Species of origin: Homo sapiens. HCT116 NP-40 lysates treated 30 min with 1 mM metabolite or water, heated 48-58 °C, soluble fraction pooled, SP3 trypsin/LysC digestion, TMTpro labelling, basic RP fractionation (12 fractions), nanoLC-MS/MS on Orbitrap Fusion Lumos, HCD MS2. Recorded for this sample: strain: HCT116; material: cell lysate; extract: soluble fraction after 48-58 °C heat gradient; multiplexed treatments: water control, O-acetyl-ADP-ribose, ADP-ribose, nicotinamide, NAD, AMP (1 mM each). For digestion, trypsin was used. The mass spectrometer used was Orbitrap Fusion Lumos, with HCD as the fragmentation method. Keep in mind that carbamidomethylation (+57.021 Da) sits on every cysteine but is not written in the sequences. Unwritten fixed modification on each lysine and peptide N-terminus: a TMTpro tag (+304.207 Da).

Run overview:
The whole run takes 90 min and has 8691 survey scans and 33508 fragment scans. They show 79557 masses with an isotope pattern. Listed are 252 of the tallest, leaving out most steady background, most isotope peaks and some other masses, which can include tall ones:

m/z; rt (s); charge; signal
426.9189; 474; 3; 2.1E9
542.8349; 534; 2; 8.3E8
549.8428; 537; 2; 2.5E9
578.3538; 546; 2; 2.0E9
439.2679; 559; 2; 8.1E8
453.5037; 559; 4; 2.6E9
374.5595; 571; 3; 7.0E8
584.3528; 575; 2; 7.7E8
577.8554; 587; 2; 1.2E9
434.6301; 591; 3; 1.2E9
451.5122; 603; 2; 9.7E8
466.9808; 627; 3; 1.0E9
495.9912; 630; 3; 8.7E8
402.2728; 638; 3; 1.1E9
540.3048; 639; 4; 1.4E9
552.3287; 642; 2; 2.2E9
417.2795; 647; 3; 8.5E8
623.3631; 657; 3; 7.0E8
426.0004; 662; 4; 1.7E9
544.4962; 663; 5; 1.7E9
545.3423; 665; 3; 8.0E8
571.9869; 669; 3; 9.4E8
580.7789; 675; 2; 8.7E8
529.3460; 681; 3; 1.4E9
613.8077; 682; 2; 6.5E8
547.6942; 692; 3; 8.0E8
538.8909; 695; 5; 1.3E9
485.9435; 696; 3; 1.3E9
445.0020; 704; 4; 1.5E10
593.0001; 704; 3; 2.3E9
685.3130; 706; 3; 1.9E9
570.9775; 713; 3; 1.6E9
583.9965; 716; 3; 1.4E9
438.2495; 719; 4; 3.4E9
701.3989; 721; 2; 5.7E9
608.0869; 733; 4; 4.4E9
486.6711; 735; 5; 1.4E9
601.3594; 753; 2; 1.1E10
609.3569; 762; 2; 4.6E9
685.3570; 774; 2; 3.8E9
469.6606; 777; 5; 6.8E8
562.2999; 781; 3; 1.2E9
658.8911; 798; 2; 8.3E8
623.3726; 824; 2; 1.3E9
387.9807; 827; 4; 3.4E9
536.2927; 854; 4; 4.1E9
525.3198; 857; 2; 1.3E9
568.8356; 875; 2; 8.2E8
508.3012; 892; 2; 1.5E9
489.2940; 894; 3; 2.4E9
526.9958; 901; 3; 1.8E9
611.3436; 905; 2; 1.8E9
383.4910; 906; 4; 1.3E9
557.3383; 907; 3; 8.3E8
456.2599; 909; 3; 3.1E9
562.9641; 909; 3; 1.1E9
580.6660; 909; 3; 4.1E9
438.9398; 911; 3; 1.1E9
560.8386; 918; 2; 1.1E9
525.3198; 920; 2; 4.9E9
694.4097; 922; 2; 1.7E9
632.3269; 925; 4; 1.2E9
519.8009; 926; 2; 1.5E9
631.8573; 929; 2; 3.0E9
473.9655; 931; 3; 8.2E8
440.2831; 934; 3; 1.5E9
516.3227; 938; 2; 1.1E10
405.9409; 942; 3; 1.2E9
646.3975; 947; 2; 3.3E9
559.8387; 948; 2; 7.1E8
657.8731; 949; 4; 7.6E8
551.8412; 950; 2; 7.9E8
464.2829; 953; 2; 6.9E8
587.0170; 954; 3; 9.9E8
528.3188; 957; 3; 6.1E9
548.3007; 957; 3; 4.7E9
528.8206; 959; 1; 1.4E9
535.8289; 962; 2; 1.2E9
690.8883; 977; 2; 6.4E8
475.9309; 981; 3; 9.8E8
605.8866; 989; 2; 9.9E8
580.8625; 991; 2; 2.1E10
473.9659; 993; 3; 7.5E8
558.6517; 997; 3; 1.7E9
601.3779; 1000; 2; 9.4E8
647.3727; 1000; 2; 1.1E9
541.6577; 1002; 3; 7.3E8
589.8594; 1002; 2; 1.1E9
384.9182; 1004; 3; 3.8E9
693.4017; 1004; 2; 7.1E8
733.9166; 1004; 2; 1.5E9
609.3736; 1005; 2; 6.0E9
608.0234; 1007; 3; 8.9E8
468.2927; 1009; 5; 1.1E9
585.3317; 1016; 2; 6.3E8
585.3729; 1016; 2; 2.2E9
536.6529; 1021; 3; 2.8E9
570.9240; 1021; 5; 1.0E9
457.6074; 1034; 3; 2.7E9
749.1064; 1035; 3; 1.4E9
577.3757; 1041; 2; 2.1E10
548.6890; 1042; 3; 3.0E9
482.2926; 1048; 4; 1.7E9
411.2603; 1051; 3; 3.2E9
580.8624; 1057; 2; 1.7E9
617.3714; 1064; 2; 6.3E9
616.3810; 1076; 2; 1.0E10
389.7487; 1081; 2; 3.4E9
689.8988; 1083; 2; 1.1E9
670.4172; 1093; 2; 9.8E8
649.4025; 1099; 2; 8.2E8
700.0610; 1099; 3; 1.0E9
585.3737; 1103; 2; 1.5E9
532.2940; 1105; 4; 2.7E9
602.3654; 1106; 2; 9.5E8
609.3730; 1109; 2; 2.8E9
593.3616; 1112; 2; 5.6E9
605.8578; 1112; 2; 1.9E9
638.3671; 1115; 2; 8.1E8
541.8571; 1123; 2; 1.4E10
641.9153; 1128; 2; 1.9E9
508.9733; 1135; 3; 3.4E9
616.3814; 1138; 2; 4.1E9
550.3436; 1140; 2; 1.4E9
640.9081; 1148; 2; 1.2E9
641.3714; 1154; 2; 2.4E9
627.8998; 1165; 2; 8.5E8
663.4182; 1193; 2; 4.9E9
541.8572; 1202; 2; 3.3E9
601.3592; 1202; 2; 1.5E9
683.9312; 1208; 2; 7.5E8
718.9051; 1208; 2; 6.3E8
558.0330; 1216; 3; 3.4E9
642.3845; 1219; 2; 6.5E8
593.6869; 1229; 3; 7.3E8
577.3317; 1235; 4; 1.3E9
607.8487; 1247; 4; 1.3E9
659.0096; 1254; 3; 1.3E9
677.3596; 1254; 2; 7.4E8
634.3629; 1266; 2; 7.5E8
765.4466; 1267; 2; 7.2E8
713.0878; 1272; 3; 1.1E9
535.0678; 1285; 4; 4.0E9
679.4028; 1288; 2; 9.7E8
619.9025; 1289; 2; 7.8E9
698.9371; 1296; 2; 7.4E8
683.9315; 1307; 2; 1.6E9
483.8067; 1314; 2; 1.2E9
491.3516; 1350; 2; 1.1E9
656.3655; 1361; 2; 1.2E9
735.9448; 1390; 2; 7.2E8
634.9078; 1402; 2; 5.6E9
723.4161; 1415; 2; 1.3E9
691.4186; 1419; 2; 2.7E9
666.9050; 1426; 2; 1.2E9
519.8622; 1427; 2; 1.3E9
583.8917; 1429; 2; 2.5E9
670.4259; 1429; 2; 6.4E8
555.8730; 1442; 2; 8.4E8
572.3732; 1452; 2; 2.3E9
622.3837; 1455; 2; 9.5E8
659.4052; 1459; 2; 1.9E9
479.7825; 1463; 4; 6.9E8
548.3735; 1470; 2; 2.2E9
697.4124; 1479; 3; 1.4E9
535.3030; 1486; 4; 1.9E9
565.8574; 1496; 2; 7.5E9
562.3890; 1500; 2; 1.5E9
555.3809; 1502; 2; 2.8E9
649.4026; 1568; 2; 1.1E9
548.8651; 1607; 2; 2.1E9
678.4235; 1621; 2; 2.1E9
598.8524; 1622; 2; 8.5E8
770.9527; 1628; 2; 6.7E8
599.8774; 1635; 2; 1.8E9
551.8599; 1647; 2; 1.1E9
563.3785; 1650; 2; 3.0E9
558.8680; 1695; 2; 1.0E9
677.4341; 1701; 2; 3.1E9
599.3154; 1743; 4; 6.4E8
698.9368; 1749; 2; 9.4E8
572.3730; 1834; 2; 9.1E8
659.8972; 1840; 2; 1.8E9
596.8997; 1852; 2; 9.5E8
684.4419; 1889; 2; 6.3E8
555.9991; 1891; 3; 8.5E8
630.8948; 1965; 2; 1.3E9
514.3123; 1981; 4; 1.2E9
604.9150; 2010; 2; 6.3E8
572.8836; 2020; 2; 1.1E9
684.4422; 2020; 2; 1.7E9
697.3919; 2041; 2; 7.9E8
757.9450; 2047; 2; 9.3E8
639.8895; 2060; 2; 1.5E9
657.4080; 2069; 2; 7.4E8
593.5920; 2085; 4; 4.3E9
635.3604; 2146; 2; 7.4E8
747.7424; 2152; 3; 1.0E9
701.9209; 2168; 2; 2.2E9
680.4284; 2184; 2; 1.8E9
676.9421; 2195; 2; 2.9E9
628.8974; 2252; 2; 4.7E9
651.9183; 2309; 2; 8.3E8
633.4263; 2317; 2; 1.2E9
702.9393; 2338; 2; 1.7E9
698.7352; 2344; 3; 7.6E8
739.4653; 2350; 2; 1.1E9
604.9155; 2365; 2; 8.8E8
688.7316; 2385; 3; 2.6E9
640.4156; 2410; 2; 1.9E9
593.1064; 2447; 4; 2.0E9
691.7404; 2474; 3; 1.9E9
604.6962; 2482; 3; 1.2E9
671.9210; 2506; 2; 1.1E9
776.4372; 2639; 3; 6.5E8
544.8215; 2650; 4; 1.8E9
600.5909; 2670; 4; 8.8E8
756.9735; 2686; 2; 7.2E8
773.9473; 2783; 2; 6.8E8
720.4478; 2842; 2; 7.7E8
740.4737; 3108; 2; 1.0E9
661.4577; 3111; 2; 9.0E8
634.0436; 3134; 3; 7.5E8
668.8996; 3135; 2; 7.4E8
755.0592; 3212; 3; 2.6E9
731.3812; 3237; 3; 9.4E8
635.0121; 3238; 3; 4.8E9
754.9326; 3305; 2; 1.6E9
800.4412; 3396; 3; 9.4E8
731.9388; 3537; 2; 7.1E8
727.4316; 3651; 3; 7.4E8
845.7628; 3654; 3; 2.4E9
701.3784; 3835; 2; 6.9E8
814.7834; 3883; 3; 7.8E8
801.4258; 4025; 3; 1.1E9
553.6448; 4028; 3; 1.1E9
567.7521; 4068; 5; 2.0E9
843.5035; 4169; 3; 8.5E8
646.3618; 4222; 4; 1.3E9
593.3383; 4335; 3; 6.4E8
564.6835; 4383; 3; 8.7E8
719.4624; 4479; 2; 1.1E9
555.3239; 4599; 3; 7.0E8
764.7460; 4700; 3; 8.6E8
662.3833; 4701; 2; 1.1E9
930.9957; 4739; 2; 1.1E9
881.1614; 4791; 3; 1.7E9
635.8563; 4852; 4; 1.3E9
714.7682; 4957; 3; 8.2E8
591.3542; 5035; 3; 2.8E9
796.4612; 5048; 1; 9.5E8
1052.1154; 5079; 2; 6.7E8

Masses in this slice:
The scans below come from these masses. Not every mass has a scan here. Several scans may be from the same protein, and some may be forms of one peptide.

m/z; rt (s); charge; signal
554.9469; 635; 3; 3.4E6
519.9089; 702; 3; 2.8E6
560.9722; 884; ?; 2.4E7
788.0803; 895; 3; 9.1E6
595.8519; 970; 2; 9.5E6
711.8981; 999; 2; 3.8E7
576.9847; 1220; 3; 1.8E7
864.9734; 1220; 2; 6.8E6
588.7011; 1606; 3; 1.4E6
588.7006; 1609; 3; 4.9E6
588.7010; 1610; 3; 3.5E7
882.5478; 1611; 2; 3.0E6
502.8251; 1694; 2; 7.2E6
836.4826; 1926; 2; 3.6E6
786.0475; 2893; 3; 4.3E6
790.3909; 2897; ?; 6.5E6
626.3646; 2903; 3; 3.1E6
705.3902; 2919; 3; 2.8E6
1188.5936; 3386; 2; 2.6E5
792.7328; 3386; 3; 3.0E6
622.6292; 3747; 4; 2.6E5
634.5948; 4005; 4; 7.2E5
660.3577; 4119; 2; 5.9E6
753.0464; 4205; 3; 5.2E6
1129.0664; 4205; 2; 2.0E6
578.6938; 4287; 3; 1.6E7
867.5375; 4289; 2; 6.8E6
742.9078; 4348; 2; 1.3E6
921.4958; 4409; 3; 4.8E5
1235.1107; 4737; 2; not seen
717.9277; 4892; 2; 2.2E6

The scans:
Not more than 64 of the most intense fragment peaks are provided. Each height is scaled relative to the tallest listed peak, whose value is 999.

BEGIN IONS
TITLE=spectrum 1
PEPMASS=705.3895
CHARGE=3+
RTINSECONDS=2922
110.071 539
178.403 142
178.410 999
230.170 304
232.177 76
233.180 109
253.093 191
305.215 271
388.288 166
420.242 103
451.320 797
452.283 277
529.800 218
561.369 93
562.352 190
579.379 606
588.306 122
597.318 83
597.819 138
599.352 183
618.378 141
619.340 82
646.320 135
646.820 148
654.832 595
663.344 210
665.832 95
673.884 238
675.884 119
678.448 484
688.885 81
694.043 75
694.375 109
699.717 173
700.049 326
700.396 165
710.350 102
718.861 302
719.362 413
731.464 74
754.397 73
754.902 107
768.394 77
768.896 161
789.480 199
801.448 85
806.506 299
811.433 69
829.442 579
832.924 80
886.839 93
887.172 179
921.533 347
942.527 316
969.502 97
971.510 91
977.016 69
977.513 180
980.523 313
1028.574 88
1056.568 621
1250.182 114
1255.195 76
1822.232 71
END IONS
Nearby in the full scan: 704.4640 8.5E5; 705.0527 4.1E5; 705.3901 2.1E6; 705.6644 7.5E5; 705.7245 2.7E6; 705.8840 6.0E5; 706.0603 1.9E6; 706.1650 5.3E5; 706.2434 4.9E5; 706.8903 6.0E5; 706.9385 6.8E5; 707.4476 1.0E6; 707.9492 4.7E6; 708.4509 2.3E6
Assignment: FFTELNHDQVQK - 99%
Assigned peaks: immonium H (110.071), int. HD (253.093), whole tag (305.215), y1 (451.320), b1 (452.283), y6(2+) (529.800), y2-H2O (561.369), y2-NH3 (562.352), y2 (579.379), b7(2+) (597.318), b2 (599.352), b8-NH3(2+) (646.320), b8-NH3(2+) 13C (646.820), b8(2+) (654.832), y3 (678.448), precursor-NH3(3+) (699.717), precursor-NH3(3+) 13C (700.049), b3 (700.396), b9-NH3(2+) (710.350), b9(2+) (718.861), b9(2+) 13C (719.362), b10(2+) (768.394), y4-NH3 (789.480), a4 (801.448), y4 (806.506), b4-H2O (811.433), b4 (829.442), y5 (921.533), b5 (942.527), a6 (1028.574), b6 (1056.568)

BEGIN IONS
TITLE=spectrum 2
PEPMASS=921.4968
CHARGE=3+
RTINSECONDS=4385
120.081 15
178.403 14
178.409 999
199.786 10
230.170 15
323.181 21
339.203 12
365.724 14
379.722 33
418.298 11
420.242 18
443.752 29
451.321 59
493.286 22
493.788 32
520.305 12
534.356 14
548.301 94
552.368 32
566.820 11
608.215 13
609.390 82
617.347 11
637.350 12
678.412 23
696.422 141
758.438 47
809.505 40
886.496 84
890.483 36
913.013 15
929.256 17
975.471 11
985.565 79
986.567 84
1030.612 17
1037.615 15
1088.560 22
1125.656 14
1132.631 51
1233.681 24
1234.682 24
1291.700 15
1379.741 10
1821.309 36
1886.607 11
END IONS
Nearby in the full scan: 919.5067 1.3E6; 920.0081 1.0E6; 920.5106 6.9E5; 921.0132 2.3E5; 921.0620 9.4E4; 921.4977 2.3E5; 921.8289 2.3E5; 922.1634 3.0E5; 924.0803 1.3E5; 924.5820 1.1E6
Assignment: DQPLQVFTGSSSSSDLISGTK - 99%
Assigned peaks: immonium F (120.081), int. QPL (339.203), b1 (420.242), y1 (451.321), a2 (520.305), y2-H2O (534.356), b2 (548.301), y2 (552.368), y3 (609.390), y4-H2O (678.412), y4 (696.422), b4 (758.438), y5 (809.505), b5 (886.496), b6 (985.565), b6 13C (986.567), y7 (1037.615), b7 (1132.631), b8 (1233.681), b8 13C (1234.682)

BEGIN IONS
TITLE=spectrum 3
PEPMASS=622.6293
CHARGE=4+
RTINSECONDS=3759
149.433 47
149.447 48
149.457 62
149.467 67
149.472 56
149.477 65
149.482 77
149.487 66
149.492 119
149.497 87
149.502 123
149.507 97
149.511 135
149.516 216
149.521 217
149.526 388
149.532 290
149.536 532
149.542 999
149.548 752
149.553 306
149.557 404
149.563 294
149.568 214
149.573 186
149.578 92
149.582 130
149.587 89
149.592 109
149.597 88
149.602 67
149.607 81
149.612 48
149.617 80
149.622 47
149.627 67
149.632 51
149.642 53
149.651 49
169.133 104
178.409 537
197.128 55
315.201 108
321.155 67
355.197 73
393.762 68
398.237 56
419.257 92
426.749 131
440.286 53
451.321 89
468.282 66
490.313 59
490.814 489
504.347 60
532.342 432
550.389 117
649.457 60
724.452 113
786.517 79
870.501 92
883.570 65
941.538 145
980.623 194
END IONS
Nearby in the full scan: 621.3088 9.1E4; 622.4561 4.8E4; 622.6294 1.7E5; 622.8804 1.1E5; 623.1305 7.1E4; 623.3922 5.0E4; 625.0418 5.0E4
Assignment: NLPPSGAVPVTGIPPHVVK - 99%
Assigned peaks: int. PVTG (355.197), y4(2+) (393.762), b1 (419.257), y1 (451.321), int. PVTGI (468.282), y6(2+) (490.814), a2 (504.347), b2 (532.342), y2 (550.389), y3 (649.457), y11(2+) (724.452), y4 (786.517), b6 (870.501), y5 (883.570), b7 (941.538), y6 (980.623)

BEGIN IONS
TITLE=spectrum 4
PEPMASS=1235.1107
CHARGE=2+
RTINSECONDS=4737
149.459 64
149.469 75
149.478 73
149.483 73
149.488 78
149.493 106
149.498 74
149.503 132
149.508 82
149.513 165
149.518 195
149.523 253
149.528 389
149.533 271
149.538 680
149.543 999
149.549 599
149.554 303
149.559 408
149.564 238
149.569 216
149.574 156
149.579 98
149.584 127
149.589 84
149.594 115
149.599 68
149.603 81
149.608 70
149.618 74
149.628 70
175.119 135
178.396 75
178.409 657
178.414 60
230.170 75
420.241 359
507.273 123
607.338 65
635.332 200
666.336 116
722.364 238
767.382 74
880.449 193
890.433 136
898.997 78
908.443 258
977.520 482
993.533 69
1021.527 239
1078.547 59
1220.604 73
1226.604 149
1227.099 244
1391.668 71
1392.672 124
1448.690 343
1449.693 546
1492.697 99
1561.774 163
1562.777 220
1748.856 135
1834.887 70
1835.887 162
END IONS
Assignment: DSQSWIGGNNEPLTGFTWR - 99%
Assigned peaks: y1 (175.119), b1 (420.241), b2 (507.273), a3 (607.338), b3 (635.332), y5 (666.336), b4 (722.364), y6 (767.382), a5 (880.449), b5-H2O (890.433), b5 (908.443), y8 (977.520), a6 (993.533), b6 (1021.527), b7 (1078.547), y10 (1220.604), precursor-NH3(2+) (1226.604), precursor-NH3(2+) 13C (1227.099), y12 (1391.668), y13 (1448.690), y13 13C (1449.693), b11 (1492.697), y14 (1561.774), y14 13C (1562.777), y16 (1834.887)

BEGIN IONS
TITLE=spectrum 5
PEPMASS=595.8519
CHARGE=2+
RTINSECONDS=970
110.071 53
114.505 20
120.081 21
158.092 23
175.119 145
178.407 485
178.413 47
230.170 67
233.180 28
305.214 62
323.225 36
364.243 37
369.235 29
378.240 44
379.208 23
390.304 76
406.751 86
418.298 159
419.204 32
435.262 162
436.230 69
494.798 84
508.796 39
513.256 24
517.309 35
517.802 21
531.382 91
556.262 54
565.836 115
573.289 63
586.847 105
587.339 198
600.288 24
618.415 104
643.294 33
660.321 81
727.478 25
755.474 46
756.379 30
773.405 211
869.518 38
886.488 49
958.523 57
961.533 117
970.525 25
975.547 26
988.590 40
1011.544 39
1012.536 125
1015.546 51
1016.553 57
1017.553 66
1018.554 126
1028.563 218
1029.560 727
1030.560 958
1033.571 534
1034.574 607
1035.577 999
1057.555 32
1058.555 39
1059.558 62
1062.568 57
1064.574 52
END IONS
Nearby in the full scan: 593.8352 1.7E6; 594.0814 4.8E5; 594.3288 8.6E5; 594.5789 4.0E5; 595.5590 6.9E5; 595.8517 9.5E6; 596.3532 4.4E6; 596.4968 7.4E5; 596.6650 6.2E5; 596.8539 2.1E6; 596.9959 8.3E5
Assignment: ILSHGGFR - 99%
Assigned peaks: immonium H (110.071), immonium F (120.081), y1-NH3 (158.092), y1 (175.119), whole tag (305.214), b4-H2O(2+) (369.235), b4(2+) (378.240), y3 (379.208), a1 (390.304), b5(2+) (406.751), b1 (418.298), y4-NH3 (419.204), b6(2+) (435.262), y4 (436.230), b7(2+) (508.796), b2 (531.382), y5-NH3 (556.262), y5 (573.289), precursor-H2O(2+) (586.847), precursor-NH3(2+) (587.339), b3 (618.415), y6-NH3 (643.294), y6 (660.321), a4 (727.478), b4 (755.474), y7-NH3 (756.379), y7 (773.405), b6 (869.518)

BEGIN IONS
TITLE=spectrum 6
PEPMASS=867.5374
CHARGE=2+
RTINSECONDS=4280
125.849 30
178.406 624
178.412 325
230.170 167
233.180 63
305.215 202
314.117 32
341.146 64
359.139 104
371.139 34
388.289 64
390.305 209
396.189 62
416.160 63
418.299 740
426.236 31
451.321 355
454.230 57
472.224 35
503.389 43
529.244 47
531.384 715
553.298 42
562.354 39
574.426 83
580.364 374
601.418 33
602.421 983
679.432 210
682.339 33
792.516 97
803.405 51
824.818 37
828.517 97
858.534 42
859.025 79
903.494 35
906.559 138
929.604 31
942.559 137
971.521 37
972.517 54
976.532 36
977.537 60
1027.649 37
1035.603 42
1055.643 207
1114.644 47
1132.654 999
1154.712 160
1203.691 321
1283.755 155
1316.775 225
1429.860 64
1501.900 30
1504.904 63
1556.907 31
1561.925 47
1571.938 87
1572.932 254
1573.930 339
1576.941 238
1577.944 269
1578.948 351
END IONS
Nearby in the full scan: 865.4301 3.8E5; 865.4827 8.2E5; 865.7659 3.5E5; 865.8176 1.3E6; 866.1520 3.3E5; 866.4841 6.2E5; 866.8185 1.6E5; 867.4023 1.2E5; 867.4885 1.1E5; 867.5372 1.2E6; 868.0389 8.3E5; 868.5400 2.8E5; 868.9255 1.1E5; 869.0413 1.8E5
Assignment: LLAPENLVEK - 99%
Assigned peaks: whole tag (305.215), int. PEN (341.146), a1 (390.305), b1 (418.299), y1 (451.321), int. PENL (454.230), a2 (503.389), b2 (531.384), int. PENLV (553.298), y2-H2O (562.354), a3 (574.426), y2 (580.364), b3 (602.421), y3 (679.432), int. PENLVE (682.339), y4 (792.516), b5 (828.517), precursor-H2O(2+) (858.534), precursor-NH3(2+) (859.025), y5 (906.559), b6 (942.559), a7 (1027.649), y6 (1035.603), b7 (1055.643), y7-H2O (1114.644), y7 (1132.654), b8 (1154.712), y8 (1203.691), b9 (1283.755), y9 (1316.775)

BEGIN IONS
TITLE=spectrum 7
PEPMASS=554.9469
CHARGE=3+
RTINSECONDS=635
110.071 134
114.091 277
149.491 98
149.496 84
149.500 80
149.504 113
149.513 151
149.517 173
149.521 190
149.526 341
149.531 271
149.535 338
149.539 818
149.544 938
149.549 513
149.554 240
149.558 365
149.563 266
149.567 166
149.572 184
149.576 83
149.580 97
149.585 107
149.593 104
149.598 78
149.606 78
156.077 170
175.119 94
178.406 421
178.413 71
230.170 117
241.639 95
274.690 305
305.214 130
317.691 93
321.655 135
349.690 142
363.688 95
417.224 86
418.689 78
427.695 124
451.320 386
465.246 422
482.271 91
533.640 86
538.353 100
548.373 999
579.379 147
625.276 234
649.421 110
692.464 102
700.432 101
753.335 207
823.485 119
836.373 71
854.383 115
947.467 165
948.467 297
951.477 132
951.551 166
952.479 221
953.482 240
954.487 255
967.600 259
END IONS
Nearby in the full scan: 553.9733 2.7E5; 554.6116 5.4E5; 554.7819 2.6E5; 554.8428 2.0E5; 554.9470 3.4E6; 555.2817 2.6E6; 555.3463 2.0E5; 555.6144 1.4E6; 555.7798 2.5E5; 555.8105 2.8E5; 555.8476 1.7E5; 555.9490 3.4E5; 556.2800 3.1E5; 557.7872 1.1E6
Assignment: CCQTCTPK - 99%
Assigned peaks: y2(2+) (274.690), whole tag (305.214), y1 (451.320), b1 (465.246), y2 (548.373), b2 (625.276), y3 (649.421), b3 (753.335), b4-H2O (836.373), b4 (854.383)

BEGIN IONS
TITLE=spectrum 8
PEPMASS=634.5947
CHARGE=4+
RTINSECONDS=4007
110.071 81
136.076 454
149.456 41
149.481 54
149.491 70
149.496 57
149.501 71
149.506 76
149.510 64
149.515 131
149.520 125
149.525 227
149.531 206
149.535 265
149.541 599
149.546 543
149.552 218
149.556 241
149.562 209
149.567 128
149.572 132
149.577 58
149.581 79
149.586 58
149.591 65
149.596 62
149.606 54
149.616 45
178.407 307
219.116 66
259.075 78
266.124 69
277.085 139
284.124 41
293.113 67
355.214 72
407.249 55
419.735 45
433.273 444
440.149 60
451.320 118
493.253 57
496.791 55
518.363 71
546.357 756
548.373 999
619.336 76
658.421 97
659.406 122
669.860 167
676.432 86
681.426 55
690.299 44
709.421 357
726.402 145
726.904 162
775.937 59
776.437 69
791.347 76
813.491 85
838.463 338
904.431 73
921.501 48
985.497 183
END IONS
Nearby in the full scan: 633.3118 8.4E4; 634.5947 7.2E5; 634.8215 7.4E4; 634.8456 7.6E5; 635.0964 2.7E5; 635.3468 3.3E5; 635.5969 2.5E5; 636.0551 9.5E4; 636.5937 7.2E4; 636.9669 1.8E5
Assignment: QLYEM[Oxidation]VLTYNFHQPK - 99%
Assigned peaks: immonium H (110.071), immonium Y (136.076), int. EM[Oxidation]-H2O (259.075), int. HQ (266.124), int. EM[Oxidation] (277.085), int. YE (293.113), y4(2+) (407.249), b1 (433.273), int. YEM[Oxidation] (440.149), y1 (451.320), a2 (518.363), b2 (546.357), y2 (548.373), y7(2+) (619.336), y3-H2O (658.421), y3-NH3 (659.406), y8(2+) (669.860), y3 (676.432), a3 (681.426), b3 (709.421), y9(2+) (726.402), y9(2+) 13C (726.904), y10(2+) (775.937), y10(2+) 13C (776.437), y4 (813.491), b4 (838.463), b5-CH4SO (921.501), b5 (985.497)

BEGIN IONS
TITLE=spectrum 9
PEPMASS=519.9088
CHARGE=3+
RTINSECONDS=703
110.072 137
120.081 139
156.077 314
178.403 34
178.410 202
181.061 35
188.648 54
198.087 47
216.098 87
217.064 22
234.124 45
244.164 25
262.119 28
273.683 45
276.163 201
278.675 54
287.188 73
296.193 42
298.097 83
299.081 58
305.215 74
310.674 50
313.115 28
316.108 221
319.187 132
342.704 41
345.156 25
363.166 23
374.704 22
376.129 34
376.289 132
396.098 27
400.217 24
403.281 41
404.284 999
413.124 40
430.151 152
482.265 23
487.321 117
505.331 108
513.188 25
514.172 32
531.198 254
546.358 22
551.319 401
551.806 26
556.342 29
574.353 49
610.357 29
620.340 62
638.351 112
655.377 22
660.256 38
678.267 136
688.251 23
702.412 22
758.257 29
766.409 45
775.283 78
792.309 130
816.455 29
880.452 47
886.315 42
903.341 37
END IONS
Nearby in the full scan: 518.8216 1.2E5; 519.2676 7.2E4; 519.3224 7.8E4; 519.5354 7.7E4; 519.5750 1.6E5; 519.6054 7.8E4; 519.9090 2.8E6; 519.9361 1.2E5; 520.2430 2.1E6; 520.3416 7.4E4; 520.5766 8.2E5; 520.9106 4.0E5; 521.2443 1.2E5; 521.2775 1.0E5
Assignment: VM[Oxidation]SQNFTNCH - 99%
Assigned peaks: immonium H (110.072), immonium F (120.081), y1 (156.077), int. SQ-H2O (198.087), int. SQ (216.098), int. NF-CO (234.124), int. NF (262.119), y2-H2O (298.097), whole tag (305.215), y2 (316.108), int. NFT-H2O (345.156), int. NFT (363.166), int. TNC (376.129), a1 (376.289), b1 (404.284), y3-NH3 (413.124), y3 (430.151), b2-CH4SO (487.321), y4-H2O (513.188), y4-NH3 (514.172), y4 (531.198), b2 (551.319), b3-CH4SO (574.353), a3 (610.357), b3-H2O (620.340), b3 (638.351), y5-H2O (660.256), y5 (678.267), b4-CH4SO (702.412), b4 (766.409), y6-NH3 (775.283), y6 (792.309), b5-CH4SO (816.455), b5 (880.452), y7-NH3 (903.341)

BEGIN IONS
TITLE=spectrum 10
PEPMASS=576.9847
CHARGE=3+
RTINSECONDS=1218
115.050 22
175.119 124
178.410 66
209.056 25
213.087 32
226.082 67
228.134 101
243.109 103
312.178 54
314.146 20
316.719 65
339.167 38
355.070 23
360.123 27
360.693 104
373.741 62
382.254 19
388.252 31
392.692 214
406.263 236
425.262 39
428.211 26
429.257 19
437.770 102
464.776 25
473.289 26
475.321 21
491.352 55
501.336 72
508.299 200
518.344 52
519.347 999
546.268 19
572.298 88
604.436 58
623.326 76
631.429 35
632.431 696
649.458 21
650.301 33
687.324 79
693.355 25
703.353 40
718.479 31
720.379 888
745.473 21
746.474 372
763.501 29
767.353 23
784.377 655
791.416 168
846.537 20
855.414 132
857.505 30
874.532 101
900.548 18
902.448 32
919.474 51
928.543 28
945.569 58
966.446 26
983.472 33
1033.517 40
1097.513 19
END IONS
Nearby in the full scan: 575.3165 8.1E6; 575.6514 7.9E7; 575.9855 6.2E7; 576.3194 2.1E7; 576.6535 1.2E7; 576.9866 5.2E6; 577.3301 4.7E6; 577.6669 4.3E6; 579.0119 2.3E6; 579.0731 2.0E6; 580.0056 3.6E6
Assignment: TLLNQAPDM[Oxidation]LHR - 99%
Assigned peaks: y1 (175.119), int. PD (213.087), int. LN (228.134), int. NQ (243.109), y2 (312.178), int. NQA (314.146), int. PDM[Oxidation] (360.123), y6-CH4SO(2+) (360.693), y6(2+) (392.692), b1 (406.263), y3 (425.262), y7(2+) (428.211), a2 (491.352), b2-H2O (501.336), y4-CH4SO (508.299), b2 (519.347), y4 (572.298), a3 (604.436), y5-CH4SO (623.326), b3 (632.431), y5 (687.324), a4 (718.479), y6-CH4SO (720.379), b4 (746.474), y6-NH3 (767.353), y6 (784.377), y7-CH4SO (791.416), a5 (846.537), y7 (855.414), b5-NH3 (857.505), b5 (874.532), y8-CH4SO (919.474), b6-NH3 (928.543), b6 (945.569), y8-NH3 (966.446), y8 (983.472), y9-CH4SO (1033.517), y9 (1097.513)

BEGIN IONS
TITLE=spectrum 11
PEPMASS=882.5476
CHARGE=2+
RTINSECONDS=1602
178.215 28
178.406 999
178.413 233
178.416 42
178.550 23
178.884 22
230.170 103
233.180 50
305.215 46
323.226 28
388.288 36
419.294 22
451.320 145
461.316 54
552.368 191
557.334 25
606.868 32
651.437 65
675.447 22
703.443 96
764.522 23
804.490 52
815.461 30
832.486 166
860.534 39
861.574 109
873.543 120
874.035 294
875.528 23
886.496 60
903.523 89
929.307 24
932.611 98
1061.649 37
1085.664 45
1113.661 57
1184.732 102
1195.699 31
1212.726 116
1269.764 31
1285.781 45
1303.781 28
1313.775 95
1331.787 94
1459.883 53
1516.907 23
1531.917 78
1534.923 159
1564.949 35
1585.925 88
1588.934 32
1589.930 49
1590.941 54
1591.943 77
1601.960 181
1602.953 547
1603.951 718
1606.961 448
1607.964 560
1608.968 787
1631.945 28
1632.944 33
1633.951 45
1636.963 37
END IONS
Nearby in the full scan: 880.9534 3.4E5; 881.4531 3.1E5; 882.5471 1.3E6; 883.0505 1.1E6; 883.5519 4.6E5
Assignment: RLEEAPLVTK - 99%
Assigned peaks: whole tag (305.215), y1 (451.320), b1 (461.316), y2 (552.368), b7(2+) (557.334), b8(2+) (606.868), y3 (651.437), a3 (675.447), b3 (703.443), y4 (764.522), a4 (804.490), b4-NH3 (815.461), b4 (832.486), y5 (861.574), precursor-H2O(2+) (873.543), precursor-NH3(2+) (874.035), a5 (875.528), b5-NH3 (886.496), b5 (903.523), y6 (932.611), y7 (1061.649), a7 (1085.664), b7 (1113.661), a8 (1184.732), b8-NH3 (1195.699), b8 (1212.726), y9-H2O (1285.781), y9 (1303.781), b9 (1313.775)

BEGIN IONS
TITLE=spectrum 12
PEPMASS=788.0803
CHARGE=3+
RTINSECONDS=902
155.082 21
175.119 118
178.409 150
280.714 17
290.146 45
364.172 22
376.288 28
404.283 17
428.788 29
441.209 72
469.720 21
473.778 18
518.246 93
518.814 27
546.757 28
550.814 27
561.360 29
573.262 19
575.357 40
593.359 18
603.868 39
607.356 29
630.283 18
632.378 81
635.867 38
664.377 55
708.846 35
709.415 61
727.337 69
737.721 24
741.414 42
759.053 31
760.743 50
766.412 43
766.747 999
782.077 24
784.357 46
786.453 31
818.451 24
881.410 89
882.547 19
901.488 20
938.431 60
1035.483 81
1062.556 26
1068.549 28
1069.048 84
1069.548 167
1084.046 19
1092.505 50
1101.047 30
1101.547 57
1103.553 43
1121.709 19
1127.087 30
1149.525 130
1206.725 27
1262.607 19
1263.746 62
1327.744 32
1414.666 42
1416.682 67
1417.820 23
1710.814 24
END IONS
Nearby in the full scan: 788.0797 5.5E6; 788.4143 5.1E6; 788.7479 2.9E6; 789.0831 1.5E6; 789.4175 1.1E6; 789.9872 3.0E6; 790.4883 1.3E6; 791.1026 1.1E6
Assignment: no confident match

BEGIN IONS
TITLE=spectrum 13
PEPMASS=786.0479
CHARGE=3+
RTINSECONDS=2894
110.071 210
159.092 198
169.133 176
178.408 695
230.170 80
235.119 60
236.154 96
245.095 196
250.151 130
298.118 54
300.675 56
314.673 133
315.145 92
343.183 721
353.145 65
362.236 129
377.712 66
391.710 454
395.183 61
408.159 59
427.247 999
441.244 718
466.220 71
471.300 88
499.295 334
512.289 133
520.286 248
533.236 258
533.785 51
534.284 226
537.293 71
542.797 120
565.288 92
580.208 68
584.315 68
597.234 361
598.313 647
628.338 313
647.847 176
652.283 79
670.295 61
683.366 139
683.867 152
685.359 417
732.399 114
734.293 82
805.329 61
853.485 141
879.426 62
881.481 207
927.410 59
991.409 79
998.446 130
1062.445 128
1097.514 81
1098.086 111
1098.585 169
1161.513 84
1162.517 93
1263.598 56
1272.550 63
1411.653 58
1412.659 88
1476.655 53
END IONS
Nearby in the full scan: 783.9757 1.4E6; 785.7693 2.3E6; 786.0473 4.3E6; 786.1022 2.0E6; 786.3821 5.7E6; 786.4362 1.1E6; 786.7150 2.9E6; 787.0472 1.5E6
Assignment: GHEGPVWQVAWAHPM[Oxidation]YGN - 98%
Assigned peaks: immonium H (110.071), immonium W (159.092), int. HP (235.119), int. PM[Oxidation] (245.095), b2(2+) (250.151), b3(2+) (314.673), int. WQ (315.145), b4(2+) (343.183), y3 (353.145), b1 (362.236), b5(2+) (391.710), int. WAH (395.183), int. PM[Oxidation]Y (408.159), b6(2+) (441.244), int. AWAH (466.220), a2 (471.300), b2 (499.295), y5-CH4SO (533.236), b7(2+) (534.284), y5-NH3 (580.208), y5 (597.234), b8(2+) (598.313), b3 (628.338), b9(2+) (647.847), y6-CH4SO (670.295), b10(2+) (683.366), b10(2+) 13C (683.867), b4 (685.359), y6 (734.293), y7 (805.329), a6 (853.485), b6 (881.481), y8-CH4SO (927.410), y8 (991.409), y9-CH4SO (998.446), y9 (1062.445), y10-CH4SO (1097.514), y10 (1161.513), y10 13C (1162.517), y11-NH3 (1272.550), y12-CH4SO (1411.653), y12-CH4SO 13C (1412.659)

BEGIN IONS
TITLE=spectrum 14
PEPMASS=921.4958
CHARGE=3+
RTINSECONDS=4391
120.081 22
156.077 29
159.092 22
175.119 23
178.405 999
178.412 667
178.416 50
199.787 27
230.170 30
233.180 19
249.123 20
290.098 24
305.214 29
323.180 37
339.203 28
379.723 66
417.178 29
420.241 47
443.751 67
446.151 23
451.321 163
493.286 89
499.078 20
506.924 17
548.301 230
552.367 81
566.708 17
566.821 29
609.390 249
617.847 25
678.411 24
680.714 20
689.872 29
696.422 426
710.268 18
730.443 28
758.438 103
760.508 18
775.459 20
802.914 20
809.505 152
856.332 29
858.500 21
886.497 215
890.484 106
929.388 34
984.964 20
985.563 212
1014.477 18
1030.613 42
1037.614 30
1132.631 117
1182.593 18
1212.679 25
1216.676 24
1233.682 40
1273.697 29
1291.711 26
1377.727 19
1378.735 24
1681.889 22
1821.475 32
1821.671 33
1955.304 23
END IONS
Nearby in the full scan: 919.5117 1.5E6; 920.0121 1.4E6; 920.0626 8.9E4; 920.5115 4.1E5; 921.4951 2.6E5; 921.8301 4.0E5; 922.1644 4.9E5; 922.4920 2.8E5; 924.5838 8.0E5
Same precursor as scan 2 and at about the same time. Shared peaks include that scan's b7, b8, y1, y2, y3, y4, y5 and y7.
Assignment: DQPLQVFTGSSSSSDLISGTK - 99%
Assigned peaks: immonium F (120.081), int. FT (249.123), int. SSD (290.098), whole tag (305.214), int. QPL (339.203), b1 (420.241), y1 (451.321), b2 (548.301), y2 (552.367), y3 (609.390), y4-H2O (678.411), y4 (696.422), a4 (730.443), b4 (758.438), y5 (809.505), a5 (858.500), b5 (886.497), b6 (985.563), y7 (1037.614), b7 (1132.631), b8 (1233.682), b10 (1377.727), b10 13C (1378.735)

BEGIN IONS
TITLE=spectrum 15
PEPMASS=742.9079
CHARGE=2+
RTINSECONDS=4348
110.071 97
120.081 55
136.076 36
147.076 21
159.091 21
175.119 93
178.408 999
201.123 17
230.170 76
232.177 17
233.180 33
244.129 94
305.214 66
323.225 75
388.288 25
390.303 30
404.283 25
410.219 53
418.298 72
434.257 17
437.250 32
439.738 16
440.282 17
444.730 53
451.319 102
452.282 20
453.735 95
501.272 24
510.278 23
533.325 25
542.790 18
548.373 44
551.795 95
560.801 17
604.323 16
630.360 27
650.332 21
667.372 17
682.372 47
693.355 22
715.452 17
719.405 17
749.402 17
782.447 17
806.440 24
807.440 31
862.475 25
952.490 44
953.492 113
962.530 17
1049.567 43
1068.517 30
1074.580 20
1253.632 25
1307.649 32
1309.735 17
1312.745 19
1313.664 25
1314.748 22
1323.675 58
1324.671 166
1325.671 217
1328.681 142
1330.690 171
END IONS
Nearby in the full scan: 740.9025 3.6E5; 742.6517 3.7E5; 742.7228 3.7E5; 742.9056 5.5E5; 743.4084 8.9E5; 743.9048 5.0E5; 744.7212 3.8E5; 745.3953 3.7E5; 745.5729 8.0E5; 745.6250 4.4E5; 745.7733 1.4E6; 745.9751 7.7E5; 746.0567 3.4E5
Assignment: LDCLIEVYR - 90%
Assigned peaks: immonium Y (136.076), y1 (175.119), whole tag (305.214), a1 (390.303), b1 (418.298), y3 (437.250), b2 (533.325), b3 (693.355), b4 (806.440), y7 (952.490)

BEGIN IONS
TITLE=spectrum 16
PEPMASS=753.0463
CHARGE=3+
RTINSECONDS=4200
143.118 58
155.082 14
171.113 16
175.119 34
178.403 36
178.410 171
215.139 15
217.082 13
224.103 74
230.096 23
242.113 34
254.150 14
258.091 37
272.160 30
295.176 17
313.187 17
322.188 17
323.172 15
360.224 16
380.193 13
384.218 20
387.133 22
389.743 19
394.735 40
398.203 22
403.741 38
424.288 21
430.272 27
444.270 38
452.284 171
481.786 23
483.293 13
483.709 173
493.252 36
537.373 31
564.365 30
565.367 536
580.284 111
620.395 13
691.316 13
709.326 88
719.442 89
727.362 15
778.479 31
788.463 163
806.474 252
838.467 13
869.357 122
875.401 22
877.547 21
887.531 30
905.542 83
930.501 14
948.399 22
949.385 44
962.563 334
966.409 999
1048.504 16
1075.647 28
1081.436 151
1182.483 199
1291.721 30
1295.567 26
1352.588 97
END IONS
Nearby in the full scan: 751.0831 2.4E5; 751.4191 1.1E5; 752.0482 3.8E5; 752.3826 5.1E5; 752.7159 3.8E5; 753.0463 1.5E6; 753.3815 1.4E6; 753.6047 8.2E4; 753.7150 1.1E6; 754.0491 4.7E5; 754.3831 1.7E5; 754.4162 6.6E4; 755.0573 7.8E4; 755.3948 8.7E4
Assignment: FLPGSVGITDPCESGNFR - 99%
Assigned peaks: int. GI-CO (143.118), int. PG (155.082), int. GI (171.113), y1 (175.119), int. IT (215.139), int. TD (217.082), int. PGS-H2O (224.103), int. PC-CO (230.096), int. PGS (242.113), int. GIT-H2O (254.150), int. PC (258.091), int. GIT (272.160), y2 (322.188), int. PCE (387.133), int. PGSVG (398.203), a1 (424.288), b1 (452.284), y8(2+) (483.709), y4 (493.252), a2 (537.373), b2 (565.367), y5 (580.284), y6-H2O (691.316), y6 (709.326), b4 (719.442), a5 (778.479), b5-H2O (788.463), b5 (806.474), y7 (869.357), a6 (877.547), b6-H2O (887.531), b6 (905.542), y8-H2O (948.399), y8-NH3 (949.385), b7 (962.563), y8 (966.409), b8 (1075.647), y9 (1081.436), y10 (1182.483), b10 (1291.721), y11 (1295.567), y12 (1352.588)

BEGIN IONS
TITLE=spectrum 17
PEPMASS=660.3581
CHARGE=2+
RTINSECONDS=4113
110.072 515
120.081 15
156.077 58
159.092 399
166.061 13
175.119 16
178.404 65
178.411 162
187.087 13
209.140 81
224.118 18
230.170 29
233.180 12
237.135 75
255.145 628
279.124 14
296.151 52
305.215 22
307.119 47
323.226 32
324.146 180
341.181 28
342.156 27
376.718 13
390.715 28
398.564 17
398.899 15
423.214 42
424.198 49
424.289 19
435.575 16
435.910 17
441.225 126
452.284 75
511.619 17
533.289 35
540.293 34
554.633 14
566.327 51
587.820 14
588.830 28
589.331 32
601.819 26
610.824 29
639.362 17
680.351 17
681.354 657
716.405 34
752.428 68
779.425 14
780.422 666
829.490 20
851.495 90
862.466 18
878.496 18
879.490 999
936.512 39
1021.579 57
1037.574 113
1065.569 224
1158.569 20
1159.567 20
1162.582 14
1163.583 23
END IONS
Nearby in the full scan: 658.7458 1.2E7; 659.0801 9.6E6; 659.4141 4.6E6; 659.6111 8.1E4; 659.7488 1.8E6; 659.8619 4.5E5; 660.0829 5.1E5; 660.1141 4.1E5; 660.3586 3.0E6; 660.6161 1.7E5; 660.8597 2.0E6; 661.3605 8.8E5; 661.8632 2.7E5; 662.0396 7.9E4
Assignment: FNDVVWHV - 99%
Assigned peaks: immonium H (110.072), immonium F (120.081), immonium W (159.092), y2-H2O (237.135), y2 (255.145), int. WH-CO (296.151), whole tag (305.215), int. WH (324.146), y3-H2O (423.214), a1 (424.289), y3 (441.225), b1 (452.284), y4 (540.293), b2 (566.327), b7(2+) (601.819), y5 (639.362), b3 (681.354), a4 (752.428), b4 (780.422), a5 (851.495), b5-NH3 (862.466), b5 (879.490), a6 (1037.574), b6 (1065.569)

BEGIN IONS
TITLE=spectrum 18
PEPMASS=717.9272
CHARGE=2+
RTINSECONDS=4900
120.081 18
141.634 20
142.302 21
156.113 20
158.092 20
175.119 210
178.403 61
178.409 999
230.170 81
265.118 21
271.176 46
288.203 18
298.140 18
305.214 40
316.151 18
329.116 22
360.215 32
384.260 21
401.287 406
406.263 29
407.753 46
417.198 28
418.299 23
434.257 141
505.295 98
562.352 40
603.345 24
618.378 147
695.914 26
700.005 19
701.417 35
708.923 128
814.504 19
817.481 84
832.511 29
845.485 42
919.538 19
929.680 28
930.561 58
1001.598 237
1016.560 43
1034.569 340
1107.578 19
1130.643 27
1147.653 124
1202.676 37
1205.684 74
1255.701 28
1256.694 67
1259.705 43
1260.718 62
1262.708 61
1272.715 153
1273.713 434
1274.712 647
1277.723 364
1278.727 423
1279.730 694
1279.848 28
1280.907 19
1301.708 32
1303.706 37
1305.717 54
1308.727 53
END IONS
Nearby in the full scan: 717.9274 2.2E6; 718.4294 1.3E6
Assignment: EAITLSDLLR - 99%
Assigned peaks: y1-NH3 (158.092), y1 (175.119), y2-NH3 (271.176), y2 (288.203), int. LSD-H2O (298.140), whole tag (305.214), int. LSD (316.151), y3-NH3 (384.260), y3 (401.287), a1 (406.263), int. TLSD (417.198), b1 (434.257), b2 (505.295), y5 (603.345), b3 (618.378), b4-H2O (701.417), precursor-H2O(2+) (708.923), b5-H2O (814.504), y7 (817.481), b5 (832.511), b6 (919.538), y8 (930.561), y9 (1001.598), b7-H2O (1016.560), b7 (1034.569), b8 (1147.653)

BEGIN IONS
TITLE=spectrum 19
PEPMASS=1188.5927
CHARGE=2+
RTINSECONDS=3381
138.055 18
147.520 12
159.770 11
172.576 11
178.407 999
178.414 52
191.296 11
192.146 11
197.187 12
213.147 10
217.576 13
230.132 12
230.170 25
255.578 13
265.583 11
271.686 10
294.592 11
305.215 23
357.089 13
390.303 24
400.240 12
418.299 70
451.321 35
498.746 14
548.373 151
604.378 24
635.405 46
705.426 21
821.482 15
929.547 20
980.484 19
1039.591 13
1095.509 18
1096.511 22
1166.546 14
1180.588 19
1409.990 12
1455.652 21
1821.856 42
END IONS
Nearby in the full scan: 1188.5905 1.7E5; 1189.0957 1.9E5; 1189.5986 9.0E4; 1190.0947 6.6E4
Assignment: IWTCDDASSNTWSPK - 99%
Assigned peaks: whole tag (305.215), a1 (390.303), b1 (418.299), y1 (451.321), y2 (548.373), b2 (604.378), y3 (635.405), b3 (705.426), y4 (821.482), b5 (980.484), b6 (1095.509), b6 13C (1096.511), b7 (1166.546)

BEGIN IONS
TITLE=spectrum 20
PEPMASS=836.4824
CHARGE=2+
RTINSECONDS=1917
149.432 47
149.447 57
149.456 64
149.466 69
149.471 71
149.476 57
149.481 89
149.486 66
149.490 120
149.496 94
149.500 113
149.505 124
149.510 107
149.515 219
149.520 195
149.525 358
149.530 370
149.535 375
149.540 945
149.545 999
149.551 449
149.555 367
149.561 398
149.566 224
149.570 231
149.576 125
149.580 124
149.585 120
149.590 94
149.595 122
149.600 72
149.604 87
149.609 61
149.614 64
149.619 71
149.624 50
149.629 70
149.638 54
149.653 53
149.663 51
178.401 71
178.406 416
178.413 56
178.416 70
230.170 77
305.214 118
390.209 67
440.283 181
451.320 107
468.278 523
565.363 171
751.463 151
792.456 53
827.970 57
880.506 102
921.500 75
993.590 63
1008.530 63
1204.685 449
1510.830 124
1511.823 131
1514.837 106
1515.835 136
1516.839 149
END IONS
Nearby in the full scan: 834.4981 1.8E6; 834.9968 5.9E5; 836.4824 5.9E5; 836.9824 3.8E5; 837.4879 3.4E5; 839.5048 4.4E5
Assignment: YPNLESVNK - 99%
Assigned peaks: whole tag (305.214), a1 (440.283), y1 (451.320), b1 (468.278), y2 (565.363), y4 (751.463), b4 (792.456), precursor-NH3(2+) (827.970), y5 (880.506), b5 (921.500), y6 (993.590), b6 (1008.530), y8 (1204.685)

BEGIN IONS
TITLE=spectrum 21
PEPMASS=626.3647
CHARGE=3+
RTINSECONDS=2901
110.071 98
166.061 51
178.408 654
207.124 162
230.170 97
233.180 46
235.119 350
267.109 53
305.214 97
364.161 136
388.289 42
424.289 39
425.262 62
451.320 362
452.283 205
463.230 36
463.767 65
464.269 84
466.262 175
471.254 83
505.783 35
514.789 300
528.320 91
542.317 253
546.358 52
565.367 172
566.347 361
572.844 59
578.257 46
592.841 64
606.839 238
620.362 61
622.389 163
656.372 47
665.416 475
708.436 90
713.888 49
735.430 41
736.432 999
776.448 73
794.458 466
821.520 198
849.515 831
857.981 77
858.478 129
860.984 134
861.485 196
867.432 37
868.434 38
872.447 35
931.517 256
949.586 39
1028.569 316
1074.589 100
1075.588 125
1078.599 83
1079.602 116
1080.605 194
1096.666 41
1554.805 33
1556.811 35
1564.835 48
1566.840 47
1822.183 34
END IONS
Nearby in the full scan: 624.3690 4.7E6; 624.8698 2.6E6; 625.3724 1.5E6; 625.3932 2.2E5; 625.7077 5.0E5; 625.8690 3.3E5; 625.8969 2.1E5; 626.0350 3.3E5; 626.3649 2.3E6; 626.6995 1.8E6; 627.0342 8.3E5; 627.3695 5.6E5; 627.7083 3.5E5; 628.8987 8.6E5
Assignment: FIGNLPHEVDK - 99%
Assigned peaks: immonium H (110.071), int. PH-CO (207.124), int. PH (235.119), int. HE (267.109), whole tag (305.214), int. PHE (364.161), a1 (424.289), y1 (451.320), b1 (452.283), int. PHEV (463.230), y5(2+) (466.262), y6-H2O(2+) (505.783), y6(2+) (514.789), b7(2+) (542.317), b2 (565.367), y2 (566.347), int. PHEVD (578.257), b8(2+) (606.839), precursor-H2O(3+) (620.362), b3 (622.389), b9(2+) (656.372), y3 (665.416), a4 (708.436), b10(2+) (713.888), b4 (736.432), y4-H2O (776.448), y4 (794.458), a5 (821.520), b5 (849.515), y5 (931.517), y6 (1028.569)

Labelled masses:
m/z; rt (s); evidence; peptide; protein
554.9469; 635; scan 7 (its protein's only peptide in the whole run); CCQTCTPK; GPAT2 (rests on one peptide)
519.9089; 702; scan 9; VM[Oxidation]SQNFTNCH; G3BP1
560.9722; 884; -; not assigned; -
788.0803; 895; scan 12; not assigned; -
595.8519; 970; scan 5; ILSHGGFR; ILF2
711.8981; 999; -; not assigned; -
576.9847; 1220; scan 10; TLLNQAPDM[Oxidation]LHR; G3BP1
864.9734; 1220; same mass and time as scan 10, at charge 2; TLLNQAPDM[Oxidation]LHR; G3BP1
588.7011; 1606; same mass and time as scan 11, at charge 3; RLEEAPLVTK; ASPSCR1
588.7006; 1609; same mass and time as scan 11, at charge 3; RLEEAPLVTK; ASPSCR1
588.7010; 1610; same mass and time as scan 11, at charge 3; RLEEAPLVTK; ASPSCR1
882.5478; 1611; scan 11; RLEEAPLVTK; ASPSCR1
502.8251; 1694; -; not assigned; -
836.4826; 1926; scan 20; YPNLESVNK; ERBIN
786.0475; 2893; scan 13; GHEGPVWQVAWAHPM[Oxidation]YGN; SEC13
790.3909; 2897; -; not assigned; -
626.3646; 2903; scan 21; FIGNLPHEVDK; G3BP1
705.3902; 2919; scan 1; FFTELNHDQVQK; HK2
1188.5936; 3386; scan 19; IWTCDDASSNTWSPK; SEC13
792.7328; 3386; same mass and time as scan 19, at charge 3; IWTCDDASSNTWSPK; SEC13
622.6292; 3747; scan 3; NLPPSGAVPVTGIPPHVVK; G3BP1
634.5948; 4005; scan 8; QLYEM[Oxidation]VLTYNFHQPK; TPP2
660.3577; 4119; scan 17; FNDVVWHV; SEC13
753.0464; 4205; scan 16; FLPGSVGITDPCESGNFR; ILF2
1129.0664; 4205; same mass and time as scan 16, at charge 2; FLPGSVGITDPCESGNFR; ILF2
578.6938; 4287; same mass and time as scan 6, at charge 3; LLAPENLVEK; ATL2
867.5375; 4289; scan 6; LLAPENLVEK; ATL2
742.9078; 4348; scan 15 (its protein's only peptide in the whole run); LDCLIEVYR; PIGH (rests on one peptide)
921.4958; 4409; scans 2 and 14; DQPLQVFTGSSSSSDLISGTK; ERBIN
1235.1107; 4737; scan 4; DSQSWIGGNNEPLTGFTWR; ATL2
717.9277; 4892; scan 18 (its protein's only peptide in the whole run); EAITLSDLLR; TAF1B (rests on one peptide)

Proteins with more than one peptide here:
- Scans 2, 14 and 20: 2 peptides of Erbin (ERBIN, Q96RT1). These scans cover residues 813-821 and 921-941 of its 1412 residues.
- Scans 3, 9, 10 and 21: 4 peptides of Ras GTPase-activating protein-binding protein 1 (G3BP1, Q13283). These scans cover residues 21-32, 65-74, 258-276 and 343-353 of its 466 residues.
- Scans 4 and 6: 2 peptides of Atlastin-2 (ATL2, Q8NHH9). These scans cover residues 122-140 and 331-340 of its 583 residues.
- Scans 5 and 16: 2 peptides of Interleukin enhancer-binding factor 2 (ILF2, Q12905). These scans cover residues 280-297 and 320-327 of its 390 residues.
- Scans 13, 17 and 19: 3 peptides of Protein SEC13 homolog (SEC13, P55735). These scans cover residues 55-72, 242-256 and 261-268 of its 322 residues.